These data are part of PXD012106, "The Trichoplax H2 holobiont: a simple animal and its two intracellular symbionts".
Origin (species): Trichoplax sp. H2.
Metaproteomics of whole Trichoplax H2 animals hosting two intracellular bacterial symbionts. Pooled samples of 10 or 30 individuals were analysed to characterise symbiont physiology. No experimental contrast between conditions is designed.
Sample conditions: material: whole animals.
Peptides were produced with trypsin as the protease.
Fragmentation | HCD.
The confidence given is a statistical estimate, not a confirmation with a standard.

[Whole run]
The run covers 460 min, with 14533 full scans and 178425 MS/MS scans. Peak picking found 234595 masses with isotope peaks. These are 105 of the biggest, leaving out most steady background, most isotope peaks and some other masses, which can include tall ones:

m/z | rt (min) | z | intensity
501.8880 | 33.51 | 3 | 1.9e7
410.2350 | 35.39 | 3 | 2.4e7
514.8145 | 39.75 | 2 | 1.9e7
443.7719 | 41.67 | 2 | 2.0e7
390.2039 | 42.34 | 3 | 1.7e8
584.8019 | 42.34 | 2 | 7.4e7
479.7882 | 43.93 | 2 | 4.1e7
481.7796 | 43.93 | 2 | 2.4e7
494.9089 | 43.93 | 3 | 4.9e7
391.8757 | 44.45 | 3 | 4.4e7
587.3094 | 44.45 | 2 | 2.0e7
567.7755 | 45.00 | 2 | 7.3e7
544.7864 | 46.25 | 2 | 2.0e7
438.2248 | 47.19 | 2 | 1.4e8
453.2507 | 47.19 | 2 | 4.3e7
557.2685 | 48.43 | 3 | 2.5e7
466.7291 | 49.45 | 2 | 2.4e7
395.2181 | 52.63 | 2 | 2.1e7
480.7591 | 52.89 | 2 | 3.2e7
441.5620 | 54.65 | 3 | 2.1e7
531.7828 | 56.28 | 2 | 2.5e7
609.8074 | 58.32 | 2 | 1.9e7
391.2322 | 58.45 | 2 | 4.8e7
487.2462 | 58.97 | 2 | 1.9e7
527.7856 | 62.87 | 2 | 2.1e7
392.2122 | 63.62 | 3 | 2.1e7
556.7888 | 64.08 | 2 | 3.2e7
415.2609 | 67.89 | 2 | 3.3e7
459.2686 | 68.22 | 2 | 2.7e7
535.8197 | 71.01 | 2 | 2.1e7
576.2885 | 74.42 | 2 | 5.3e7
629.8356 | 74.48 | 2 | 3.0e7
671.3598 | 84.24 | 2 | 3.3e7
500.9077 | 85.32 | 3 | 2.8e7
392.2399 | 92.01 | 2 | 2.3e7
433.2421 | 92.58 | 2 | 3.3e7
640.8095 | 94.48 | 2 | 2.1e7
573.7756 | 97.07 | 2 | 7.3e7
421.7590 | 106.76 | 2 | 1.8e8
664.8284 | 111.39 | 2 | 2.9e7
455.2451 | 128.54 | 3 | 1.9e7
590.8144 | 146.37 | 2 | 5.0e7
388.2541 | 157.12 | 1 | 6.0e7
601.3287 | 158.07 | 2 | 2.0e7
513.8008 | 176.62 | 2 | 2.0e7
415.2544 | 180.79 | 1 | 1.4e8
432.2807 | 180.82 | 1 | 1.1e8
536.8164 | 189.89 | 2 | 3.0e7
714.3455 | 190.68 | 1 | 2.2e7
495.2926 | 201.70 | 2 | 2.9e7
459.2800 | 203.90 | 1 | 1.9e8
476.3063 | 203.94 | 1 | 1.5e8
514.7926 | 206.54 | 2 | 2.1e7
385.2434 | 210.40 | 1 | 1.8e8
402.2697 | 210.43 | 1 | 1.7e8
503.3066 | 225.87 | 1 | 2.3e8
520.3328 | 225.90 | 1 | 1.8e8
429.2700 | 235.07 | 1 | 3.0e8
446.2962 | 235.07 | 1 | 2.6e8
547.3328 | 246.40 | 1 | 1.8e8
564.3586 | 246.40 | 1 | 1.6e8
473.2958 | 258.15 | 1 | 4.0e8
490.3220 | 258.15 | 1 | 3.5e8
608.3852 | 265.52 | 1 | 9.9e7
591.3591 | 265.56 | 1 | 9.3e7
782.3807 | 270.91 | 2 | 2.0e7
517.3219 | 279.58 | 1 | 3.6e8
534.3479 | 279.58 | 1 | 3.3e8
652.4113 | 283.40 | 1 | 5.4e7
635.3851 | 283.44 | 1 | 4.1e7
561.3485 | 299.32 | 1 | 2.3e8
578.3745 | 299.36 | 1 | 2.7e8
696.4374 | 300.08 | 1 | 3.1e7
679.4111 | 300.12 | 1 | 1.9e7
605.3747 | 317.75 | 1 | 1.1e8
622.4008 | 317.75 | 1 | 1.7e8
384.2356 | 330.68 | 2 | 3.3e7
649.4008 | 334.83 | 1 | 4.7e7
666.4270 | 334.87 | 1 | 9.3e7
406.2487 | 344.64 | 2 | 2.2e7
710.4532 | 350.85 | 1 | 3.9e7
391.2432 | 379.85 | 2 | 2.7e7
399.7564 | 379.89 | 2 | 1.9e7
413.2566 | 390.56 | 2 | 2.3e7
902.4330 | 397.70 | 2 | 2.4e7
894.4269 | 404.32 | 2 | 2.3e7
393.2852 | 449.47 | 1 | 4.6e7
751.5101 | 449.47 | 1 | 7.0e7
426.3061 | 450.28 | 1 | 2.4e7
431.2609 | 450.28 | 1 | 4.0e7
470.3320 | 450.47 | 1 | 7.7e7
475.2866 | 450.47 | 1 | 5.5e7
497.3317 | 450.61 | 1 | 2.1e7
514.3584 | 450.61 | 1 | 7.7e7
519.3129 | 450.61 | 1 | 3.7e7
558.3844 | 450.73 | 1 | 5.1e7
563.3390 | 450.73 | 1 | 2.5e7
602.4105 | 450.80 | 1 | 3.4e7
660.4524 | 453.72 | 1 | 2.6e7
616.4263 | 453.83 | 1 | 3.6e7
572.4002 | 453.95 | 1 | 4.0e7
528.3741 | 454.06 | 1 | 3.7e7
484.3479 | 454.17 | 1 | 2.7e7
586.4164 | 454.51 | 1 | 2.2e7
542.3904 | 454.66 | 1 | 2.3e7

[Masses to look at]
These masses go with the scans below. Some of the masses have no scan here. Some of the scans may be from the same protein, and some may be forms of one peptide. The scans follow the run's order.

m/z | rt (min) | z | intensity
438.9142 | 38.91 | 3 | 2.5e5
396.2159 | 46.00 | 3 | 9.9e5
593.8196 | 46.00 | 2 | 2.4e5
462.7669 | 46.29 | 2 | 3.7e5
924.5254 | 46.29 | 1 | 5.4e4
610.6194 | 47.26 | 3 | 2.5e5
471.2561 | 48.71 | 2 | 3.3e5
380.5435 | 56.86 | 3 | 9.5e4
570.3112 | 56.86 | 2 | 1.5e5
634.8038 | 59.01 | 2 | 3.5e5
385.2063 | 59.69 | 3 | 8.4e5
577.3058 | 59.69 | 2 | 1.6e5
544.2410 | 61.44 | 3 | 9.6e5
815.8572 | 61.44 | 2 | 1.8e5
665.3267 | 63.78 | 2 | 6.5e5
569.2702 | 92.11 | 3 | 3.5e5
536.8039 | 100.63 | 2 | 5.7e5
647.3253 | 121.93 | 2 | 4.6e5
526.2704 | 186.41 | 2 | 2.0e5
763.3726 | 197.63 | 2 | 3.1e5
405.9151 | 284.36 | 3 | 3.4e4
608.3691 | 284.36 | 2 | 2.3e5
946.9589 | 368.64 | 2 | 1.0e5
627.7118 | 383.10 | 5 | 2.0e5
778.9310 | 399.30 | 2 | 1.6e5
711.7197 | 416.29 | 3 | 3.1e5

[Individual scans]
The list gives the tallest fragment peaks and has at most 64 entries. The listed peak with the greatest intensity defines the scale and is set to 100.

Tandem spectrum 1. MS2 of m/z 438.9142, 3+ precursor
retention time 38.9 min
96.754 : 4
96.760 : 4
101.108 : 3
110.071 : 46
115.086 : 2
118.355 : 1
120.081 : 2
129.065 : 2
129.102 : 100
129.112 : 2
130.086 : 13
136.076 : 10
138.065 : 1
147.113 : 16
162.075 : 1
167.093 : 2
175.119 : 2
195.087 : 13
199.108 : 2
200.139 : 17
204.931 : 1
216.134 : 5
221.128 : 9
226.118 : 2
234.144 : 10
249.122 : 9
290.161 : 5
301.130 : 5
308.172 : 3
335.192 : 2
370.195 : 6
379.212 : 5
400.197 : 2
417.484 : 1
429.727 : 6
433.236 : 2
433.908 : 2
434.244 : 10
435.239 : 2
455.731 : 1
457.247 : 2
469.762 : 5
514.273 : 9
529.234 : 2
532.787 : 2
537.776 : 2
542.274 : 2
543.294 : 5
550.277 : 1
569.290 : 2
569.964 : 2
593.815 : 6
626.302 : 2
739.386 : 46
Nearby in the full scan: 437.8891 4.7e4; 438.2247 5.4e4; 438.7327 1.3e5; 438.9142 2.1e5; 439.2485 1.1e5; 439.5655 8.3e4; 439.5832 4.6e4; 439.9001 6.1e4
Peaks accounted for:
mz,ion
175.12,y1
457.25,y4
514.27,y5
739.39,y7
370.20,y7^2
434.24,y8^2
469.76,y9^2
543.29,y10^2
593.82,y11^2
101.11,a1
433.24,precursor-17^3
120.08,imm F
129.11,imm R
Sequences that fit:
  KTFAKPQGPNAR (prob. 99%)
Probable co-eluting peptide: HGIAYTSK [z=2] - y1 147.11, b2 195.09, y2 234.14, b3 308.17, y3 335.19, b4 379.21, b5 542.27, y5 569.29

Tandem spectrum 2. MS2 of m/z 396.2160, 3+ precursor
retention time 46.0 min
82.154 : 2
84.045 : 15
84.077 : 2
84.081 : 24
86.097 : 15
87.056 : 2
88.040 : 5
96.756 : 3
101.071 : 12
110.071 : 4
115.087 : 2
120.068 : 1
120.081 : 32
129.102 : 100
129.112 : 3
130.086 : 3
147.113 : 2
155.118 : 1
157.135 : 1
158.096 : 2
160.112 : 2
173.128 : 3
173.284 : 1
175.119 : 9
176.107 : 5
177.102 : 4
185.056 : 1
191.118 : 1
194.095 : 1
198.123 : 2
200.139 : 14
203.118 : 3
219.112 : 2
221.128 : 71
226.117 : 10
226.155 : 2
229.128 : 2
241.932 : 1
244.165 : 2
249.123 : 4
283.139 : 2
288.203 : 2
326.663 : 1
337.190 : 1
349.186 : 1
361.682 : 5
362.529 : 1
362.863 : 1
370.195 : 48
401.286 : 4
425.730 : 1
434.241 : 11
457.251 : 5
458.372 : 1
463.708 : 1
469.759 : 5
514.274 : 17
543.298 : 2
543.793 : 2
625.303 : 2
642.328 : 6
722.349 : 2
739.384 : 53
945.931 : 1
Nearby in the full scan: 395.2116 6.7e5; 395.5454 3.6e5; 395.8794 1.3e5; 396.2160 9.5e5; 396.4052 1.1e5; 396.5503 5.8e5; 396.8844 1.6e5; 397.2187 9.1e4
Against scan 1, the neutral mass is about 128.09 Da lighter. The peaks in common include that scan's y1, y4, y5, y7, y7^2, y8^2, y9^2 and y10^2.
Peaks accounted for:
mz,ion
175.12,y1
457.25,y4
229.13,y4^2
514.27,y5
642.33,y6
739.38,y7
370.20,y7^2
434.24,y8^2
469.76,y9^2
543.30,y10^2
249.12,b2
337.19,b6^2
158.10,y1-17
625.30,y6-17
722.35,y7-17
361.68,y7-17^2
425.73,y8-17^2
221.13,a2
191.12,internal-FA-28
198.12,internal-PQ-28
200.14,internal-AK
219.11,internal-FA
226.12,internal-PQ
226.16,internal-KP
283.14,internal-PQG
84.05,imm Q-17
84.08,imm K-17
87.06,imm N
101.07,imm Q
120.08,imm F
129.11,imm R
Sequences that fit:
  TFAKPQGPNAR (prob. 99%)

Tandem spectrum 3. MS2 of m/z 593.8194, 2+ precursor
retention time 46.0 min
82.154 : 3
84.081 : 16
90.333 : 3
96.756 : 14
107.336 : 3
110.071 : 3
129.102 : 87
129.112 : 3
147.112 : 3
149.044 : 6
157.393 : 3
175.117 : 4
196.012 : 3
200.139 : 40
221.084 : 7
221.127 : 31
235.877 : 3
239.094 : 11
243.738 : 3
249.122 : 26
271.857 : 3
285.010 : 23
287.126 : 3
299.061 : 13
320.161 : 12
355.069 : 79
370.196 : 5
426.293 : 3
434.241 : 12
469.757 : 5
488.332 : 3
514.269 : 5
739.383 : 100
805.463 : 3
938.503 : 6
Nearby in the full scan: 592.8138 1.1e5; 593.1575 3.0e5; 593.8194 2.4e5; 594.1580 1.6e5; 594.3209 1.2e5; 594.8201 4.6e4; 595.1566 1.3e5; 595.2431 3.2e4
Same neutral mass as scan 2, in a different charge state and at about the same time. Recurring here: scan 2's b2, y1, y5, y7, y7^2, y8^2 and y9^2.
Peaks accounted for:
mz,ion
175.12,y1
514.27,y5
739.38,y7
370.20,y7^2
434.24,y8^2
938.50,y9
469.76,y9^2
249.12,b2
320.16,b3
221.13,a2
84.08,imm K-17
129.11,imm R
Sequences that fit:
  TFAKPQGPNAR (prob. 99%)

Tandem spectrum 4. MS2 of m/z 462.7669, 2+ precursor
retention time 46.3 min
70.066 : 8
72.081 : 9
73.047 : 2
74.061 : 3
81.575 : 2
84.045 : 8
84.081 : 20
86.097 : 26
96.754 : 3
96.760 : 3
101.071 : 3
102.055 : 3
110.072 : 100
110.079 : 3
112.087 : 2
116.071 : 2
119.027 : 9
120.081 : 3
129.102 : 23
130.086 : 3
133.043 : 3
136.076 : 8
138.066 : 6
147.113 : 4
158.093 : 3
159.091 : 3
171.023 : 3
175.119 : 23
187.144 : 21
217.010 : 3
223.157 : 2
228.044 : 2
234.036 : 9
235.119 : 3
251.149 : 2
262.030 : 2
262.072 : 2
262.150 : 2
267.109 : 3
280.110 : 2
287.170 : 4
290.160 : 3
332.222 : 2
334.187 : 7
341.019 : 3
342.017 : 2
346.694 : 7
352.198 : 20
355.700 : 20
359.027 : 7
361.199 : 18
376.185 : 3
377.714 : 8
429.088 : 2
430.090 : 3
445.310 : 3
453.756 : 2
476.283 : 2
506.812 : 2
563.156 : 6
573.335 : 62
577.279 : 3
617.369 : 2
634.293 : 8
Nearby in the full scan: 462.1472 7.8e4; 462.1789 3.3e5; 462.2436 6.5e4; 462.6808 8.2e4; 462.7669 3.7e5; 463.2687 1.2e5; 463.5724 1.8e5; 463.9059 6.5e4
Peaks accounted for:
mz,ion
175.12,y1
476.28,y4
573.34,y5
287.17,y5^2
355.70,y6^2
352.20,b3
158.09,y1-17
346.69,y6-18^2
334.19,b3-18
74.06,a1
187.14,a2
453.76,precursor-18^2
223.16,internal-LH-28
235.12,internal-HP
251.15,internal-LH
70.07,imm P
86.10,imm L/I
110.07,imm H
112.09,imm R-17
Sequences that fit:
  TLHPSTIR (prob. 90%)

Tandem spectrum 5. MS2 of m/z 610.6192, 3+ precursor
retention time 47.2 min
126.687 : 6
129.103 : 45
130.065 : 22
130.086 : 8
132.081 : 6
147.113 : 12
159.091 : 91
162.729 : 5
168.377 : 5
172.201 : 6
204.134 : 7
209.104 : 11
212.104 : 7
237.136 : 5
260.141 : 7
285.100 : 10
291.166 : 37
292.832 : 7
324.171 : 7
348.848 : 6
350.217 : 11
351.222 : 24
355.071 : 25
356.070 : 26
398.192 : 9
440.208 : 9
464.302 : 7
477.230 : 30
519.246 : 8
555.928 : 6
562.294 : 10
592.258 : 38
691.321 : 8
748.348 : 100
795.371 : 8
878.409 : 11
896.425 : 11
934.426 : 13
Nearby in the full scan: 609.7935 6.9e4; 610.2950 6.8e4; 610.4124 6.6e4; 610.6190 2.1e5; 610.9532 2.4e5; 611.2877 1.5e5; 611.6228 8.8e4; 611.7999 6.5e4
Peaks accounted for:
mz,ion
147.11,y1
204.13,y2
291.17,y3
477.23,y5
592.26,y6
691.32,y7
748.35,y8
934.43,y9
795.37,b8
398.19,b8^2
896.43,b9
129.10,y1-18
130.09,y1-17
878.41,b9-18
209.10,internal-HA
159.09,imm W
Sequences that fit:
  AKHAADSNTWGVDGESGK (prob. 99%)

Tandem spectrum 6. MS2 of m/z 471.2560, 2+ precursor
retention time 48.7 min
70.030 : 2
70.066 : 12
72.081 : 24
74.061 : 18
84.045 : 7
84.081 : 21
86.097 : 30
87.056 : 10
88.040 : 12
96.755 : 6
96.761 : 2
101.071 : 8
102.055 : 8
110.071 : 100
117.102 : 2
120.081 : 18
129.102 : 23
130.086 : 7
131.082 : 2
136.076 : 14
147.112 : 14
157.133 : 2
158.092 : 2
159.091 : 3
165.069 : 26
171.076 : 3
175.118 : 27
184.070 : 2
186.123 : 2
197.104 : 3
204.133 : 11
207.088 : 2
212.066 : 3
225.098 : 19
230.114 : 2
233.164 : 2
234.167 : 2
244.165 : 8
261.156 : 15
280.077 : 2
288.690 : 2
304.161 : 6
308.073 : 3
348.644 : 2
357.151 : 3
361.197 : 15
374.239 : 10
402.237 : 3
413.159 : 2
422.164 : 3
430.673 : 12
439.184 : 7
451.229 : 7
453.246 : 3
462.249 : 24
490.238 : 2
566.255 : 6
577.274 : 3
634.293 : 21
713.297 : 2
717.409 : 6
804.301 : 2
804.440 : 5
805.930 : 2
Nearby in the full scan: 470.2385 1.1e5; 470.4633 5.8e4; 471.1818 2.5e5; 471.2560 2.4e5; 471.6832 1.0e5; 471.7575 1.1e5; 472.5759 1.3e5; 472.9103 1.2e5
Peaks accounted for:
mz,ion
147.11,y1
204.13,y2
261.16,y3
374.24,y4
717.41,y7
804.44,y8
225.10,b2
129.10,y1-18
130.09,y1-17
186.12,y2-18
207.09,b2-18
197.10,a2
462.25,precursor-18^2
74.06,imm T
84.05,imm E-18
84.08,imm K-17
86.10,imm L/I
102.06,imm E
110.07,imm H
Sequences that fit:
  HSTIELGGK (prob. 99%)

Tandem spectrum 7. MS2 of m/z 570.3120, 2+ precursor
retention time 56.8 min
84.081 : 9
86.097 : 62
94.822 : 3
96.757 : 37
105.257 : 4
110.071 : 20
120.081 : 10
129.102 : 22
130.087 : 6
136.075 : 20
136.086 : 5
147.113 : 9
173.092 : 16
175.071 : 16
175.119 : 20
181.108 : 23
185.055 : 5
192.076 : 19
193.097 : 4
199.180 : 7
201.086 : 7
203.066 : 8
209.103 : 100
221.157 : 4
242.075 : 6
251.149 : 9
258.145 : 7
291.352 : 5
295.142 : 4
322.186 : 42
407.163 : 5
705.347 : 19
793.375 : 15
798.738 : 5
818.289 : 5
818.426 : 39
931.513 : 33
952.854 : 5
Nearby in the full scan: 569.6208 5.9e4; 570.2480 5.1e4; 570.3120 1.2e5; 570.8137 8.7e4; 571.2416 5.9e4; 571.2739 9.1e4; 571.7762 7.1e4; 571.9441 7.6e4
Peaks accounted for:
mz,ion
175.12,y1
705.35,y6
818.43,y7
931.51,y8
209.10,b2
322.19,b3
181.11,a2
251.15,internal-HI
86.10,imm L/I
110.07,imm H
Sequences that fit:
  AHILSESQVR (prob. 90%)

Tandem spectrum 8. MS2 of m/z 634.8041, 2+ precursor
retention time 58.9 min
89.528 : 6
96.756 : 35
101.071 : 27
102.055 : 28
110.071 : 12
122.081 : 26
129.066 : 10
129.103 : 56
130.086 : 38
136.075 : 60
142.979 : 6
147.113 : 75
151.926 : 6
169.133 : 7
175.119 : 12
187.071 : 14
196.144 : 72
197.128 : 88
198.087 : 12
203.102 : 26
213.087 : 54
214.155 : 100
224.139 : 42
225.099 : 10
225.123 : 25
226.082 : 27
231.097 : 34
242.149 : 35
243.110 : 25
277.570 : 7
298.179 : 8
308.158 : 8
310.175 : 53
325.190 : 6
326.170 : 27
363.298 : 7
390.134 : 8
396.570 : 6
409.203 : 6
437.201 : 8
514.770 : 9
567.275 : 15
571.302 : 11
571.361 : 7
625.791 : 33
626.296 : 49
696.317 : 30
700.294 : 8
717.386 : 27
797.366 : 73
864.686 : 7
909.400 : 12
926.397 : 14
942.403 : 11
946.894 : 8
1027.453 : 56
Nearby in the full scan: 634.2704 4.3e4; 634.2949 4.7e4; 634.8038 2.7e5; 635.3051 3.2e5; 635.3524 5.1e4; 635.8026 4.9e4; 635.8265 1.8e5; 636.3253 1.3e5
Peaks accounted for: no ion series assigned
Sequences that fit: no reliable match

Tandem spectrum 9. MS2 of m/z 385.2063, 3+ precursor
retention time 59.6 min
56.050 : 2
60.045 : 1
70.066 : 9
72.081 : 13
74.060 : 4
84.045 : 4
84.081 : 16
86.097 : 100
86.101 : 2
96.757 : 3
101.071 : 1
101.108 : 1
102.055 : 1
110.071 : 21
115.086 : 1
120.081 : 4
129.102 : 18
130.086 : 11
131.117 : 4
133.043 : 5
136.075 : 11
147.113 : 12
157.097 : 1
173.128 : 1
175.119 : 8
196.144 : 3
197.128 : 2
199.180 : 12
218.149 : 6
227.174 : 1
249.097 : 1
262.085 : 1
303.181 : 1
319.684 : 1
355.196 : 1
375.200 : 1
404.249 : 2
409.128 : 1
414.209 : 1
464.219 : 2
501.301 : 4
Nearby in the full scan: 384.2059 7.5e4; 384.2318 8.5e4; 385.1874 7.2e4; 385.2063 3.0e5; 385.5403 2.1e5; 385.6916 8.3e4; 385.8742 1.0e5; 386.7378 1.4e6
Peaks accounted for:
mz,ion
147.11,y1
74.06,y1^2
218.15,y2
404.25,y4
501.30,y5
319.68,y6^2
464.22,y8^2
227.17,b2
129.10,y1-18
130.09,y1-17
375.20,y7-18^2
199.18,a2
355.20,internal-PSVA
60.05,imm S
70.07,imm P
72.08,imm V
84.05,imm E-18
84.08,imm K-17
86.10,imm L/I
101.11,imm K
102.06,imm E
110.07,imm H
133.04,imm C(cam)
Sequences that fit:
  LLC[+57.0215]EHPSVAK (prob. 99%)

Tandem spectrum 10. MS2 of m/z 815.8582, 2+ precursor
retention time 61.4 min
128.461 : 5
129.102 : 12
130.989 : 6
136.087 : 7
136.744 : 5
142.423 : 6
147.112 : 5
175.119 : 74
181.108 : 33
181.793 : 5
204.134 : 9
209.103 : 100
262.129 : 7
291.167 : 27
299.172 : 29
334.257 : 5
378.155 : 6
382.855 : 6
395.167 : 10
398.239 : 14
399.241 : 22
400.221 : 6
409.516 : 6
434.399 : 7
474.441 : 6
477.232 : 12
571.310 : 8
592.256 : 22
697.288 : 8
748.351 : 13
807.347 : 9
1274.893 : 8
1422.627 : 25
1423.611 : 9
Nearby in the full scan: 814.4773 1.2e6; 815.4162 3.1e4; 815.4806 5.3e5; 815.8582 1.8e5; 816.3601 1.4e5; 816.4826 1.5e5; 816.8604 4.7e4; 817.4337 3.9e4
Against scan 5, the neutral mass is about 199.13 Da lighter. Shared peaks include scan 5's y1, y2, y3, y5, y6 and y8. Moved by the same mass: that scan's b9 to 697.29 (b7 here).
Peaks accounted for:
mz,ion
147.11,y1
204.13,y2
291.17,y3
477.23,y5
592.26,y6
748.35,y8
1422.63,y14
209.10,b2
395.17,b4
697.29,b7
129.10,y1-18
262.13,b3-18
181.11,a2
807.35,precursor-17^2
Sequences that fit:
  HAADSNTWGVDGESGK (prob. 99%)

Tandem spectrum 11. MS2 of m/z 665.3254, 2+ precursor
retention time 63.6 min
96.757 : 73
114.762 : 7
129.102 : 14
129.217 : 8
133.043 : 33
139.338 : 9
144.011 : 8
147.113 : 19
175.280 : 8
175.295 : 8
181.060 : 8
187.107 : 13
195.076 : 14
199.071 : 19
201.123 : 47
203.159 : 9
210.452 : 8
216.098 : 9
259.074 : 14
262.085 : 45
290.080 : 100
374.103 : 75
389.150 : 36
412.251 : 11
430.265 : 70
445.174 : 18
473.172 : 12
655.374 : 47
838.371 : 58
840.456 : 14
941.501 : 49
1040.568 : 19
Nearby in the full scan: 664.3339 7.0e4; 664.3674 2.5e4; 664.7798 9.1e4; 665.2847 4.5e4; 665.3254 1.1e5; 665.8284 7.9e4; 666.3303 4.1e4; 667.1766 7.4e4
Peaks accounted for: no ion series assigned
Sequences that fit: no confident match

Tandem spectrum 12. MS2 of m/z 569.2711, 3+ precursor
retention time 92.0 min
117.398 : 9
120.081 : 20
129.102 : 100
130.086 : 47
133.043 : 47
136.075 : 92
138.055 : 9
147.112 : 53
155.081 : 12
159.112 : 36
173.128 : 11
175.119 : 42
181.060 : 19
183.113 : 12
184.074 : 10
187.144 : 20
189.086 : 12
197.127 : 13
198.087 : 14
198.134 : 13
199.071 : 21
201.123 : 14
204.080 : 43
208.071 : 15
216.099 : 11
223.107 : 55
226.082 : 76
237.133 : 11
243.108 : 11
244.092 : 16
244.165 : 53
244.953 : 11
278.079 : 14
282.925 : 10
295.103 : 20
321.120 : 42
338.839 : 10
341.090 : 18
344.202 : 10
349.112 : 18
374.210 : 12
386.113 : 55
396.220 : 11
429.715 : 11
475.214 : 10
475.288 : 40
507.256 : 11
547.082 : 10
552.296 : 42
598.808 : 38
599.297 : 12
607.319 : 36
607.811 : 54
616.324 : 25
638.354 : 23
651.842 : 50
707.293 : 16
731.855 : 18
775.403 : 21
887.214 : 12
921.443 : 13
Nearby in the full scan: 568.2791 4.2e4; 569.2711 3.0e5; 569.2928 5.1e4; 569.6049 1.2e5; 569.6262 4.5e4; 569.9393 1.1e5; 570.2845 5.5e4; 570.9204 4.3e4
Peaks accounted for:
mz,ion
147.11,y1
475.29,y4
638.35,y5
775.40,y6
552.30,y9^2
616.32,y10^2
651.84,y11^2
731.86,y12^2
244.09,b2
129.10,y1-18
130.09,y1-17
607.32,y10-18^2
607.81,y10-17^2
226.08,b2-18
386.11,b3-18
216.10,a2
133.04,imm C(cam)
136.08,imm Y
Sequences that fit:
  ENC[+57.0215]AQTLNHYSQLK (prob. 99%)

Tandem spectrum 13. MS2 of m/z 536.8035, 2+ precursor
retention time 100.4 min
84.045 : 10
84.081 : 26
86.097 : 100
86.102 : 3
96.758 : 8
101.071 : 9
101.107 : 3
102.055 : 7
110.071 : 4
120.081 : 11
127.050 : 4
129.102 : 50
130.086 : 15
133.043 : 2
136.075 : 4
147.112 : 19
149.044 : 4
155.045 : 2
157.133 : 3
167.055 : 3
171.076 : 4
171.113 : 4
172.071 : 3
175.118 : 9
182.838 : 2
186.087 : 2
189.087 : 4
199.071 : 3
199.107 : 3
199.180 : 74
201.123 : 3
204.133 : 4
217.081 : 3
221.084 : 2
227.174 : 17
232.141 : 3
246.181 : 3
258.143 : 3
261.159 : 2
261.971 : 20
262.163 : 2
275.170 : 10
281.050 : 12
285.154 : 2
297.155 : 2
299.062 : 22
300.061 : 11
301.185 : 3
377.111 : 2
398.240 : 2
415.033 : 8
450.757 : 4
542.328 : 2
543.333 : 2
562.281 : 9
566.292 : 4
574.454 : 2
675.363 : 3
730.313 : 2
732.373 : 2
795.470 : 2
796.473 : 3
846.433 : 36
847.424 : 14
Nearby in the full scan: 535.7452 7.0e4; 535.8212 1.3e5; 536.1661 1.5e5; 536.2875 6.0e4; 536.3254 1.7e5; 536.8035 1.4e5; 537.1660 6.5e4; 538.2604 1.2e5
Peaks accounted for:
mz,ion
147.11,y1
301.19,y3
562.28,y6
675.36,y7
846.43,y9
227.17,b2
398.24,b4
129.10,y1-18
130.09,y1-17
199.18,a2
171.11,internal-IG
172.07,internal-GN
201.12,internal-LS
285.15,internal-IGN
84.08,imm K-17
86.10,imm L/I
101.11,imm K
Sequences that fit:
  LIGNLSSSGPK (prob. 99%)

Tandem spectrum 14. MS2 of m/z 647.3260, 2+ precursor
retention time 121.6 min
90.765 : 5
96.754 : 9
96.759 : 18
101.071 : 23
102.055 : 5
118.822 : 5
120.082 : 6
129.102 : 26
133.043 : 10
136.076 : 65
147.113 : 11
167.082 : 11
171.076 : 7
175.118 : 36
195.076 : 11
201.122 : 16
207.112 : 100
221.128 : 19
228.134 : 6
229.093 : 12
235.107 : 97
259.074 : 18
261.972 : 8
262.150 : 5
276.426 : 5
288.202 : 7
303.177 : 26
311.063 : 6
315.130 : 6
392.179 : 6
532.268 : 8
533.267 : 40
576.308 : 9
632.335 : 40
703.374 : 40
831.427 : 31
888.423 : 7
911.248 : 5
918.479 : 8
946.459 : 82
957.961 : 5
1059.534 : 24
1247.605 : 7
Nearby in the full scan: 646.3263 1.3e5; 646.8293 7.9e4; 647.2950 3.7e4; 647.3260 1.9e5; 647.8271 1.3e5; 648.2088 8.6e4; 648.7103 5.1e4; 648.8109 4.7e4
Peaks accounted for:
mz,ion
175.12,y1
303.18,y3
533.27,y5
632.34,y6
703.37,y7
831.43,y8
946.46,y9
1059.53,y10
235.11,b2
207.11,a2
201.12,internal-VT
315.13,internal-DQA
392.18,internal-YID
101.07,imm Q
102.06,imm E
136.08,imm Y
Sequences that fit:
  AYIDQAVTEGAR (prob. 99%)

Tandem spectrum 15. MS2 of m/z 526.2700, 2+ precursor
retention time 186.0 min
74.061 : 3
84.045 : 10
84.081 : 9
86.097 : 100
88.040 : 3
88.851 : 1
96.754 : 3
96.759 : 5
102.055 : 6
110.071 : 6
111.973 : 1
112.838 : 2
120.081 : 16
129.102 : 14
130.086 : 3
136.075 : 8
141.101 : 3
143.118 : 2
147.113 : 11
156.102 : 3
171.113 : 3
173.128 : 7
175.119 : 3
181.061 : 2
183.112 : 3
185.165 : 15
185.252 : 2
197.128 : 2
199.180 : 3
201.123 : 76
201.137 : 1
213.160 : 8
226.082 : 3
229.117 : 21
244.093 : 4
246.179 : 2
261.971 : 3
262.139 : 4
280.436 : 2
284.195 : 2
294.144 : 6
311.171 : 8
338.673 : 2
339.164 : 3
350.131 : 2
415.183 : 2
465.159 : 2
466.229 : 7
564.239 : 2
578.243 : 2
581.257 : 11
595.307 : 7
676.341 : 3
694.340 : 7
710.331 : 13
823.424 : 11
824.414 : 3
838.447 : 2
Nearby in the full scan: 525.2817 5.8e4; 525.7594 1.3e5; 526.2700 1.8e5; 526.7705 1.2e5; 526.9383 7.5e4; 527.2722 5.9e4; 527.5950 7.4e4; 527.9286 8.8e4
Peaks accounted for:
mz,ion
147.11,y1
246.18,y2
595.31,y5
710.33,y6
823.42,y7
229.12,b2
129.10,y1-18
130.09,y1-17
88.04,a1
201.12,a2
350.13,internal-ADY
415.18,internal-LDAD
465.16,internal-DADY
84.08,imm K-17
86.10,imm L/I
136.08,imm Y
Sequences that fit:
  DILDADYVK (prob. 99%)

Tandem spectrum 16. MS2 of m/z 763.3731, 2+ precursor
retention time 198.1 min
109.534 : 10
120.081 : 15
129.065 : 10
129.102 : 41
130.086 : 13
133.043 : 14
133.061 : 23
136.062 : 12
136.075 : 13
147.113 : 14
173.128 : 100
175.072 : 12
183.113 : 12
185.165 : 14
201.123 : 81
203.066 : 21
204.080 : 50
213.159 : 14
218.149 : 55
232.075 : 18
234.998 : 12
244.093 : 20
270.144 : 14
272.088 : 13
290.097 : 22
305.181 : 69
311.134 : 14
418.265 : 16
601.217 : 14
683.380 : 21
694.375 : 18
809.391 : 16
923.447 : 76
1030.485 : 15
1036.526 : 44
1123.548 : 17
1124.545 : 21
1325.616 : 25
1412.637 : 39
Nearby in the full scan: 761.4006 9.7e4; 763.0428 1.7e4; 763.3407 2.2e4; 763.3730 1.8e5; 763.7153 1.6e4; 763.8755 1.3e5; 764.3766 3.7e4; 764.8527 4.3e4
Peaks accounted for:
mz,ion
147.11,y1
218.15,y2
305.18,y3
418.27,y4
694.38,y6
809.39,y7
923.45,y8
1036.53,y9
1123.55,y10
1325.62,y12
1412.64,y13
201.12,b2
129.10,y1-18
130.09,y1-17
183.11,b2-18
270.14,b3-18
173.13,a2
175.07,internal-SS
203.07,internal-SD
272.09,internal-SSD-18
290.10,internal-SSD
120.08,imm F
1124.55,y10 iso1
Sequences that fit:
  ISSDSLNDFEISAK (prob. 99%)

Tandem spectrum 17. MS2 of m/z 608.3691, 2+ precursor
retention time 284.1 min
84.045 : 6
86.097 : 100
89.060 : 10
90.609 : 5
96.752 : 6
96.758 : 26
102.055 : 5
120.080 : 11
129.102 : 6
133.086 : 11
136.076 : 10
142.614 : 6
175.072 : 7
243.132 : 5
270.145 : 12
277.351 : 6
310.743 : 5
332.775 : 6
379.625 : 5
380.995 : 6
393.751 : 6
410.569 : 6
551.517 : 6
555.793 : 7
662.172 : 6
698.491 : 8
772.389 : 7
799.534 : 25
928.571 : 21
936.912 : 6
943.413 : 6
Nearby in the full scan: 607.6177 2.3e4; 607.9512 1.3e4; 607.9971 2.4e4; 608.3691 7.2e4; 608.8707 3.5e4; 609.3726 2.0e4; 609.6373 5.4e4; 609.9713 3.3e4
Peaks accounted for:
mz,ion
698.49,y6
799.53,y7
928.57,y8
175.07,b2
270.15,b3-18
243.13,internal-IE
84.05,imm E-18
86.10,imm L/I
102.06,imm E
Sequences that fit:
  SSIETAILLLR (prob. 90%)

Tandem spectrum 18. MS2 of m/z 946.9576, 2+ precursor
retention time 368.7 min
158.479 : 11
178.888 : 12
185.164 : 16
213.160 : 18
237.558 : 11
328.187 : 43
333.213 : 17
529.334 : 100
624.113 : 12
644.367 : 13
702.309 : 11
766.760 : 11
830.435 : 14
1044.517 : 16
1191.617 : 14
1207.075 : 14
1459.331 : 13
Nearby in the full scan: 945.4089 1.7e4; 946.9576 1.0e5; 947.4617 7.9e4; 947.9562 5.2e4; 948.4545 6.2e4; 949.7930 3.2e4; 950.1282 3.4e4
Peaks accounted for:
mz,ion
333.21,y3
529.33,y5
644.37,y6
830.44,y7
1044.52,y9
1191.62,y10
213.16,b2
328.19,b3
702.31,b6
185.16,a2
Sequences that fit:
  IVDMNEFDVWDPVSVK (prob. 99%)

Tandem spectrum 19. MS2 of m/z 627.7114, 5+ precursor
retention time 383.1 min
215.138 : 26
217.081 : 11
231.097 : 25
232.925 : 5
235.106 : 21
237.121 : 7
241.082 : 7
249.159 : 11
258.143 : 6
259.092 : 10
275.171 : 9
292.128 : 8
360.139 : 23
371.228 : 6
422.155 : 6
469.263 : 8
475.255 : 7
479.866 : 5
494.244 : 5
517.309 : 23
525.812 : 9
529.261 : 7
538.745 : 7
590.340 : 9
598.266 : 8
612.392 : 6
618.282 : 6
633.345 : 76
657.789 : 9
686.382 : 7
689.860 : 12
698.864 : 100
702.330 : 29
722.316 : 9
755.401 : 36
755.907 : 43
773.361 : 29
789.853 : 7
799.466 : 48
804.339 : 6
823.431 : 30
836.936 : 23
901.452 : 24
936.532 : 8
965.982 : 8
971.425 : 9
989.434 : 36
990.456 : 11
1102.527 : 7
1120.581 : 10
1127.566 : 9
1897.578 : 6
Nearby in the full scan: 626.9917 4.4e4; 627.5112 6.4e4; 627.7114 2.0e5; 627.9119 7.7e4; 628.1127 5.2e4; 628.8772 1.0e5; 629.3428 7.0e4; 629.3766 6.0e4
Peaks accounted for:
mz,ion
275.17,y2
475.26,y4
799.47,y7
936.53,y8
633.35,y11^2
698.86,y12^2
755.40,y13^2
836.94,y14^2
901.45,y15^2
965.98,y16^2
371.23,b3
702.33,b6
773.36,b7
989.43,b9
1102.53,b10
258.14,y2-17
689.86,y12-18^2
971.43,b9-18
722.32,b13-18^2
804.34,b14-17^2
215.14,internal-LT
217.08,internal-TD
231.10,internal-ET
241.08,internal-EE-18
259.09,internal-EE
360.14,internal-TEE
422.16,internal-EEY
755.91,y13^2 iso1
Sequences that fit:
  KLETDDASELTEEYIMSEIHPVKAEQK isolated at M+1 (prob. 99%)

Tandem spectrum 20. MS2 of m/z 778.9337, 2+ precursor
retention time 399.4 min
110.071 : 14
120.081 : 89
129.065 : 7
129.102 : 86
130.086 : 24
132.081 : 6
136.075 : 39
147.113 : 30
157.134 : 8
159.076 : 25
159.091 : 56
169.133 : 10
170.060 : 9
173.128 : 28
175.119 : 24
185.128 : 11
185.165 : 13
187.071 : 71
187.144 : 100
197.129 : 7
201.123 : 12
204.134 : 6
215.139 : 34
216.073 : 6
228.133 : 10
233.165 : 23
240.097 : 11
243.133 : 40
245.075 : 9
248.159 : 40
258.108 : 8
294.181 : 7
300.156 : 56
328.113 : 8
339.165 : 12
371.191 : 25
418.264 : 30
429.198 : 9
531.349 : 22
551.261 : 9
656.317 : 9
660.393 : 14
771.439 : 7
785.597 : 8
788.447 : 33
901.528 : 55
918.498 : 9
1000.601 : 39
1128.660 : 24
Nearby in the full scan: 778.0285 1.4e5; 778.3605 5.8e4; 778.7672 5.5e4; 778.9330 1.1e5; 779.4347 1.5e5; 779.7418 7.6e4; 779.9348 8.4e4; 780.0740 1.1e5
Peaks accounted for:
mz,ion
147.11,y1
248.16,y2
418.26,y4
531.35,y5
660.39,y6
788.45,y7
901.53,y8
1000.60,y9
1128.66,y10
187.07,b2
300.16,b3
429.20,b4
656.32,b6
129.10,y1-18
130.09,y1-17
159.08,a2
371.19,internal-LEQ
Sequences that fit:
  DALEQVIQELGITK (prob. 99%)

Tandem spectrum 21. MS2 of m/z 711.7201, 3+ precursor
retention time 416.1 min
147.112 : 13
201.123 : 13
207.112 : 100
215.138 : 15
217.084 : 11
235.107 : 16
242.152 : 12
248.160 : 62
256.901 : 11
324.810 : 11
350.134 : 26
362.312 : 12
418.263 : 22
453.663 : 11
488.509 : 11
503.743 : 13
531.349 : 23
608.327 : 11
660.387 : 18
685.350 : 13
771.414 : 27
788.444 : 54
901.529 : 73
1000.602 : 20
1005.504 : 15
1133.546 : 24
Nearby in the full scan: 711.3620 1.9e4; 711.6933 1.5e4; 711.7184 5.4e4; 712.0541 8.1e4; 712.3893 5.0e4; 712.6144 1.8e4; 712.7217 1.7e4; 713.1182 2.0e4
Against scan 20, the neutral mass is about 576.29 Da heavier. The peaks in common include that scan's y1, y2, y4, y5, y6, y7, y8 and y9.
Peaks accounted for:
mz,ion
147.11,y1
248.16,y2
418.26,y4
531.35,y5
660.39,y6
788.44,y7
901.53,y8
1000.60,y9
235.11,b2
350.13,b3
1133.55,b10
201.12,y4-17^2
771.41,y7-17
207.11,a2
215.14,internal-IT
Sequences that fit:
  SFDVKDALEQVIQELGITK (prob. 99%)

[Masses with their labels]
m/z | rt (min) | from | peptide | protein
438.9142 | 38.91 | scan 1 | KTFAKPQGPNAR | Twinfilin (B3RUU2)
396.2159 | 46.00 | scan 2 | TFAKPQGPNAR | Twinfilin (B3RUU2)
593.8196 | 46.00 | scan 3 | TFAKPQGPNAR | Twinfilin (B3RUU2)
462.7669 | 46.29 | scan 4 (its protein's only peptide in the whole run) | TLHPSTIR | Transposase Tc1-like domain-containing protein (B3S144) (rests on one peptide)
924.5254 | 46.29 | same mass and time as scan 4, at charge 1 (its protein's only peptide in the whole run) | TLHPSTIR | Transposase Tc1-like domain-containing protein (B3S144) (rests on one peptide)
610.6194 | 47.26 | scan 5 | AKHAADSNTWGVDGESGK | T-complex protein 1 subunit gamma (B3RS97)
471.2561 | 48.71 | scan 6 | HSTIELGGK | Aldehyde dehydrogenase domain-containing protein (B3RP30)
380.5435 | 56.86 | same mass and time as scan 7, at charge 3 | AHILSESQVR | Signal transducer and activator of transcription (B3RME3)
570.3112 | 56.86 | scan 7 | AHILSESQVR | Signal transducer and activator of transcription (B3RME3)
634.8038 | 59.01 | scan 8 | unlabelled | -
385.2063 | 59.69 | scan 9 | LLC[+57.0215]EHPSVAK | Aldehyde dehydrogenase domain-containing protein (B3RP30)
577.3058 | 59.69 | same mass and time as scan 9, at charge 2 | LLC[+57.0215]EHPSVAK | Aldehyde dehydrogenase domain-containing protein (B3RP30)
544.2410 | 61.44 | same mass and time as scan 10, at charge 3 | HAADSNTWGVDGESGK | T-complex protein 1 subunit gamma (B3RS97)
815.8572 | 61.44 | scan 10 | HAADSNTWGVDGESGK | T-complex protein 1 subunit gamma (B3RS97)
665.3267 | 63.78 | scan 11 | unlabelled | -
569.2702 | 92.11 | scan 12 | ENC[+57.0215]AQTLNHYSQLK | Aldehyde dehydrogenase domain-containing protein (B3RP30)
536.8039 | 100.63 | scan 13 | LIGNLSSSGPK | Aldehyde dehydrogenase domain-containing protein (B3RP30)
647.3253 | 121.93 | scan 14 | AYIDQAVTEGAR | Aldehyde dehydrogenase domain-containing protein (B3RP30)
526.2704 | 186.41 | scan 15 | DILDADYVK | GCS light chain (B3RP58)
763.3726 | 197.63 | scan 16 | ISSDSLNDFEISAK | GCS light chain (B3RP58)
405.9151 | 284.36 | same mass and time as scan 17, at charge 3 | SSIETAILLLR | T-complex protein 1 subunit gamma (B3RS97)
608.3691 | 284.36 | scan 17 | SSIETAILLLR | T-complex protein 1 subunit gamma (B3RS97)
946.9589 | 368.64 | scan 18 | IVDMNEFDVWDPVSVK | T-complex protein 1 subunit gamma (B3RS97)
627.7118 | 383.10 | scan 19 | KLETDDASELTEEYIMSEIHPVKAEQK isolated at M+1 | Twinfilin (B3RUU2)
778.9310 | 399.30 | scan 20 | DALEQVIQELGITK | GCS light chain (B3RP58)
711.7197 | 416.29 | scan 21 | SFDVKDALEQVIQELGITK | GCS light chain (B3RP58)

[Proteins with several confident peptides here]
- Scans 1, 2, 3 and 19: 3 peptides of Twinfilin (TRIADDRAFT_50159, B3RUU2, Trichoplax adhaerens). These scans cover residues 279-317 of its 326 residues.
- Scans 5, 10, 17 and 18: 4 peptides of T-complex protein 1 subunit gamma (TRIADDRAFT_50033, B3RS97, Trichoplax adhaerens). These scans cover residues 467-500 and 506-516 of its 537 residues.
- Scans 6, 9, 12, 13 and 14: 5 peptides of Aldehyde dehydrogenase domain-containing protein (TRIADDRAFT_21102, B3RP30, Trichoplax adhaerens). These scans cover residues 70-80, 249-258, 281-289, 372-383 and 499-512 of its 525 residues.
- Scans 15, 16, 20 and 21: 4 peptides of GCS light chain (TRIADDRAFT_63651, B3RP58, Trichoplax adhaerens). These scans cover residues 71-84, 92-110 and 205-213 of its 259 residues.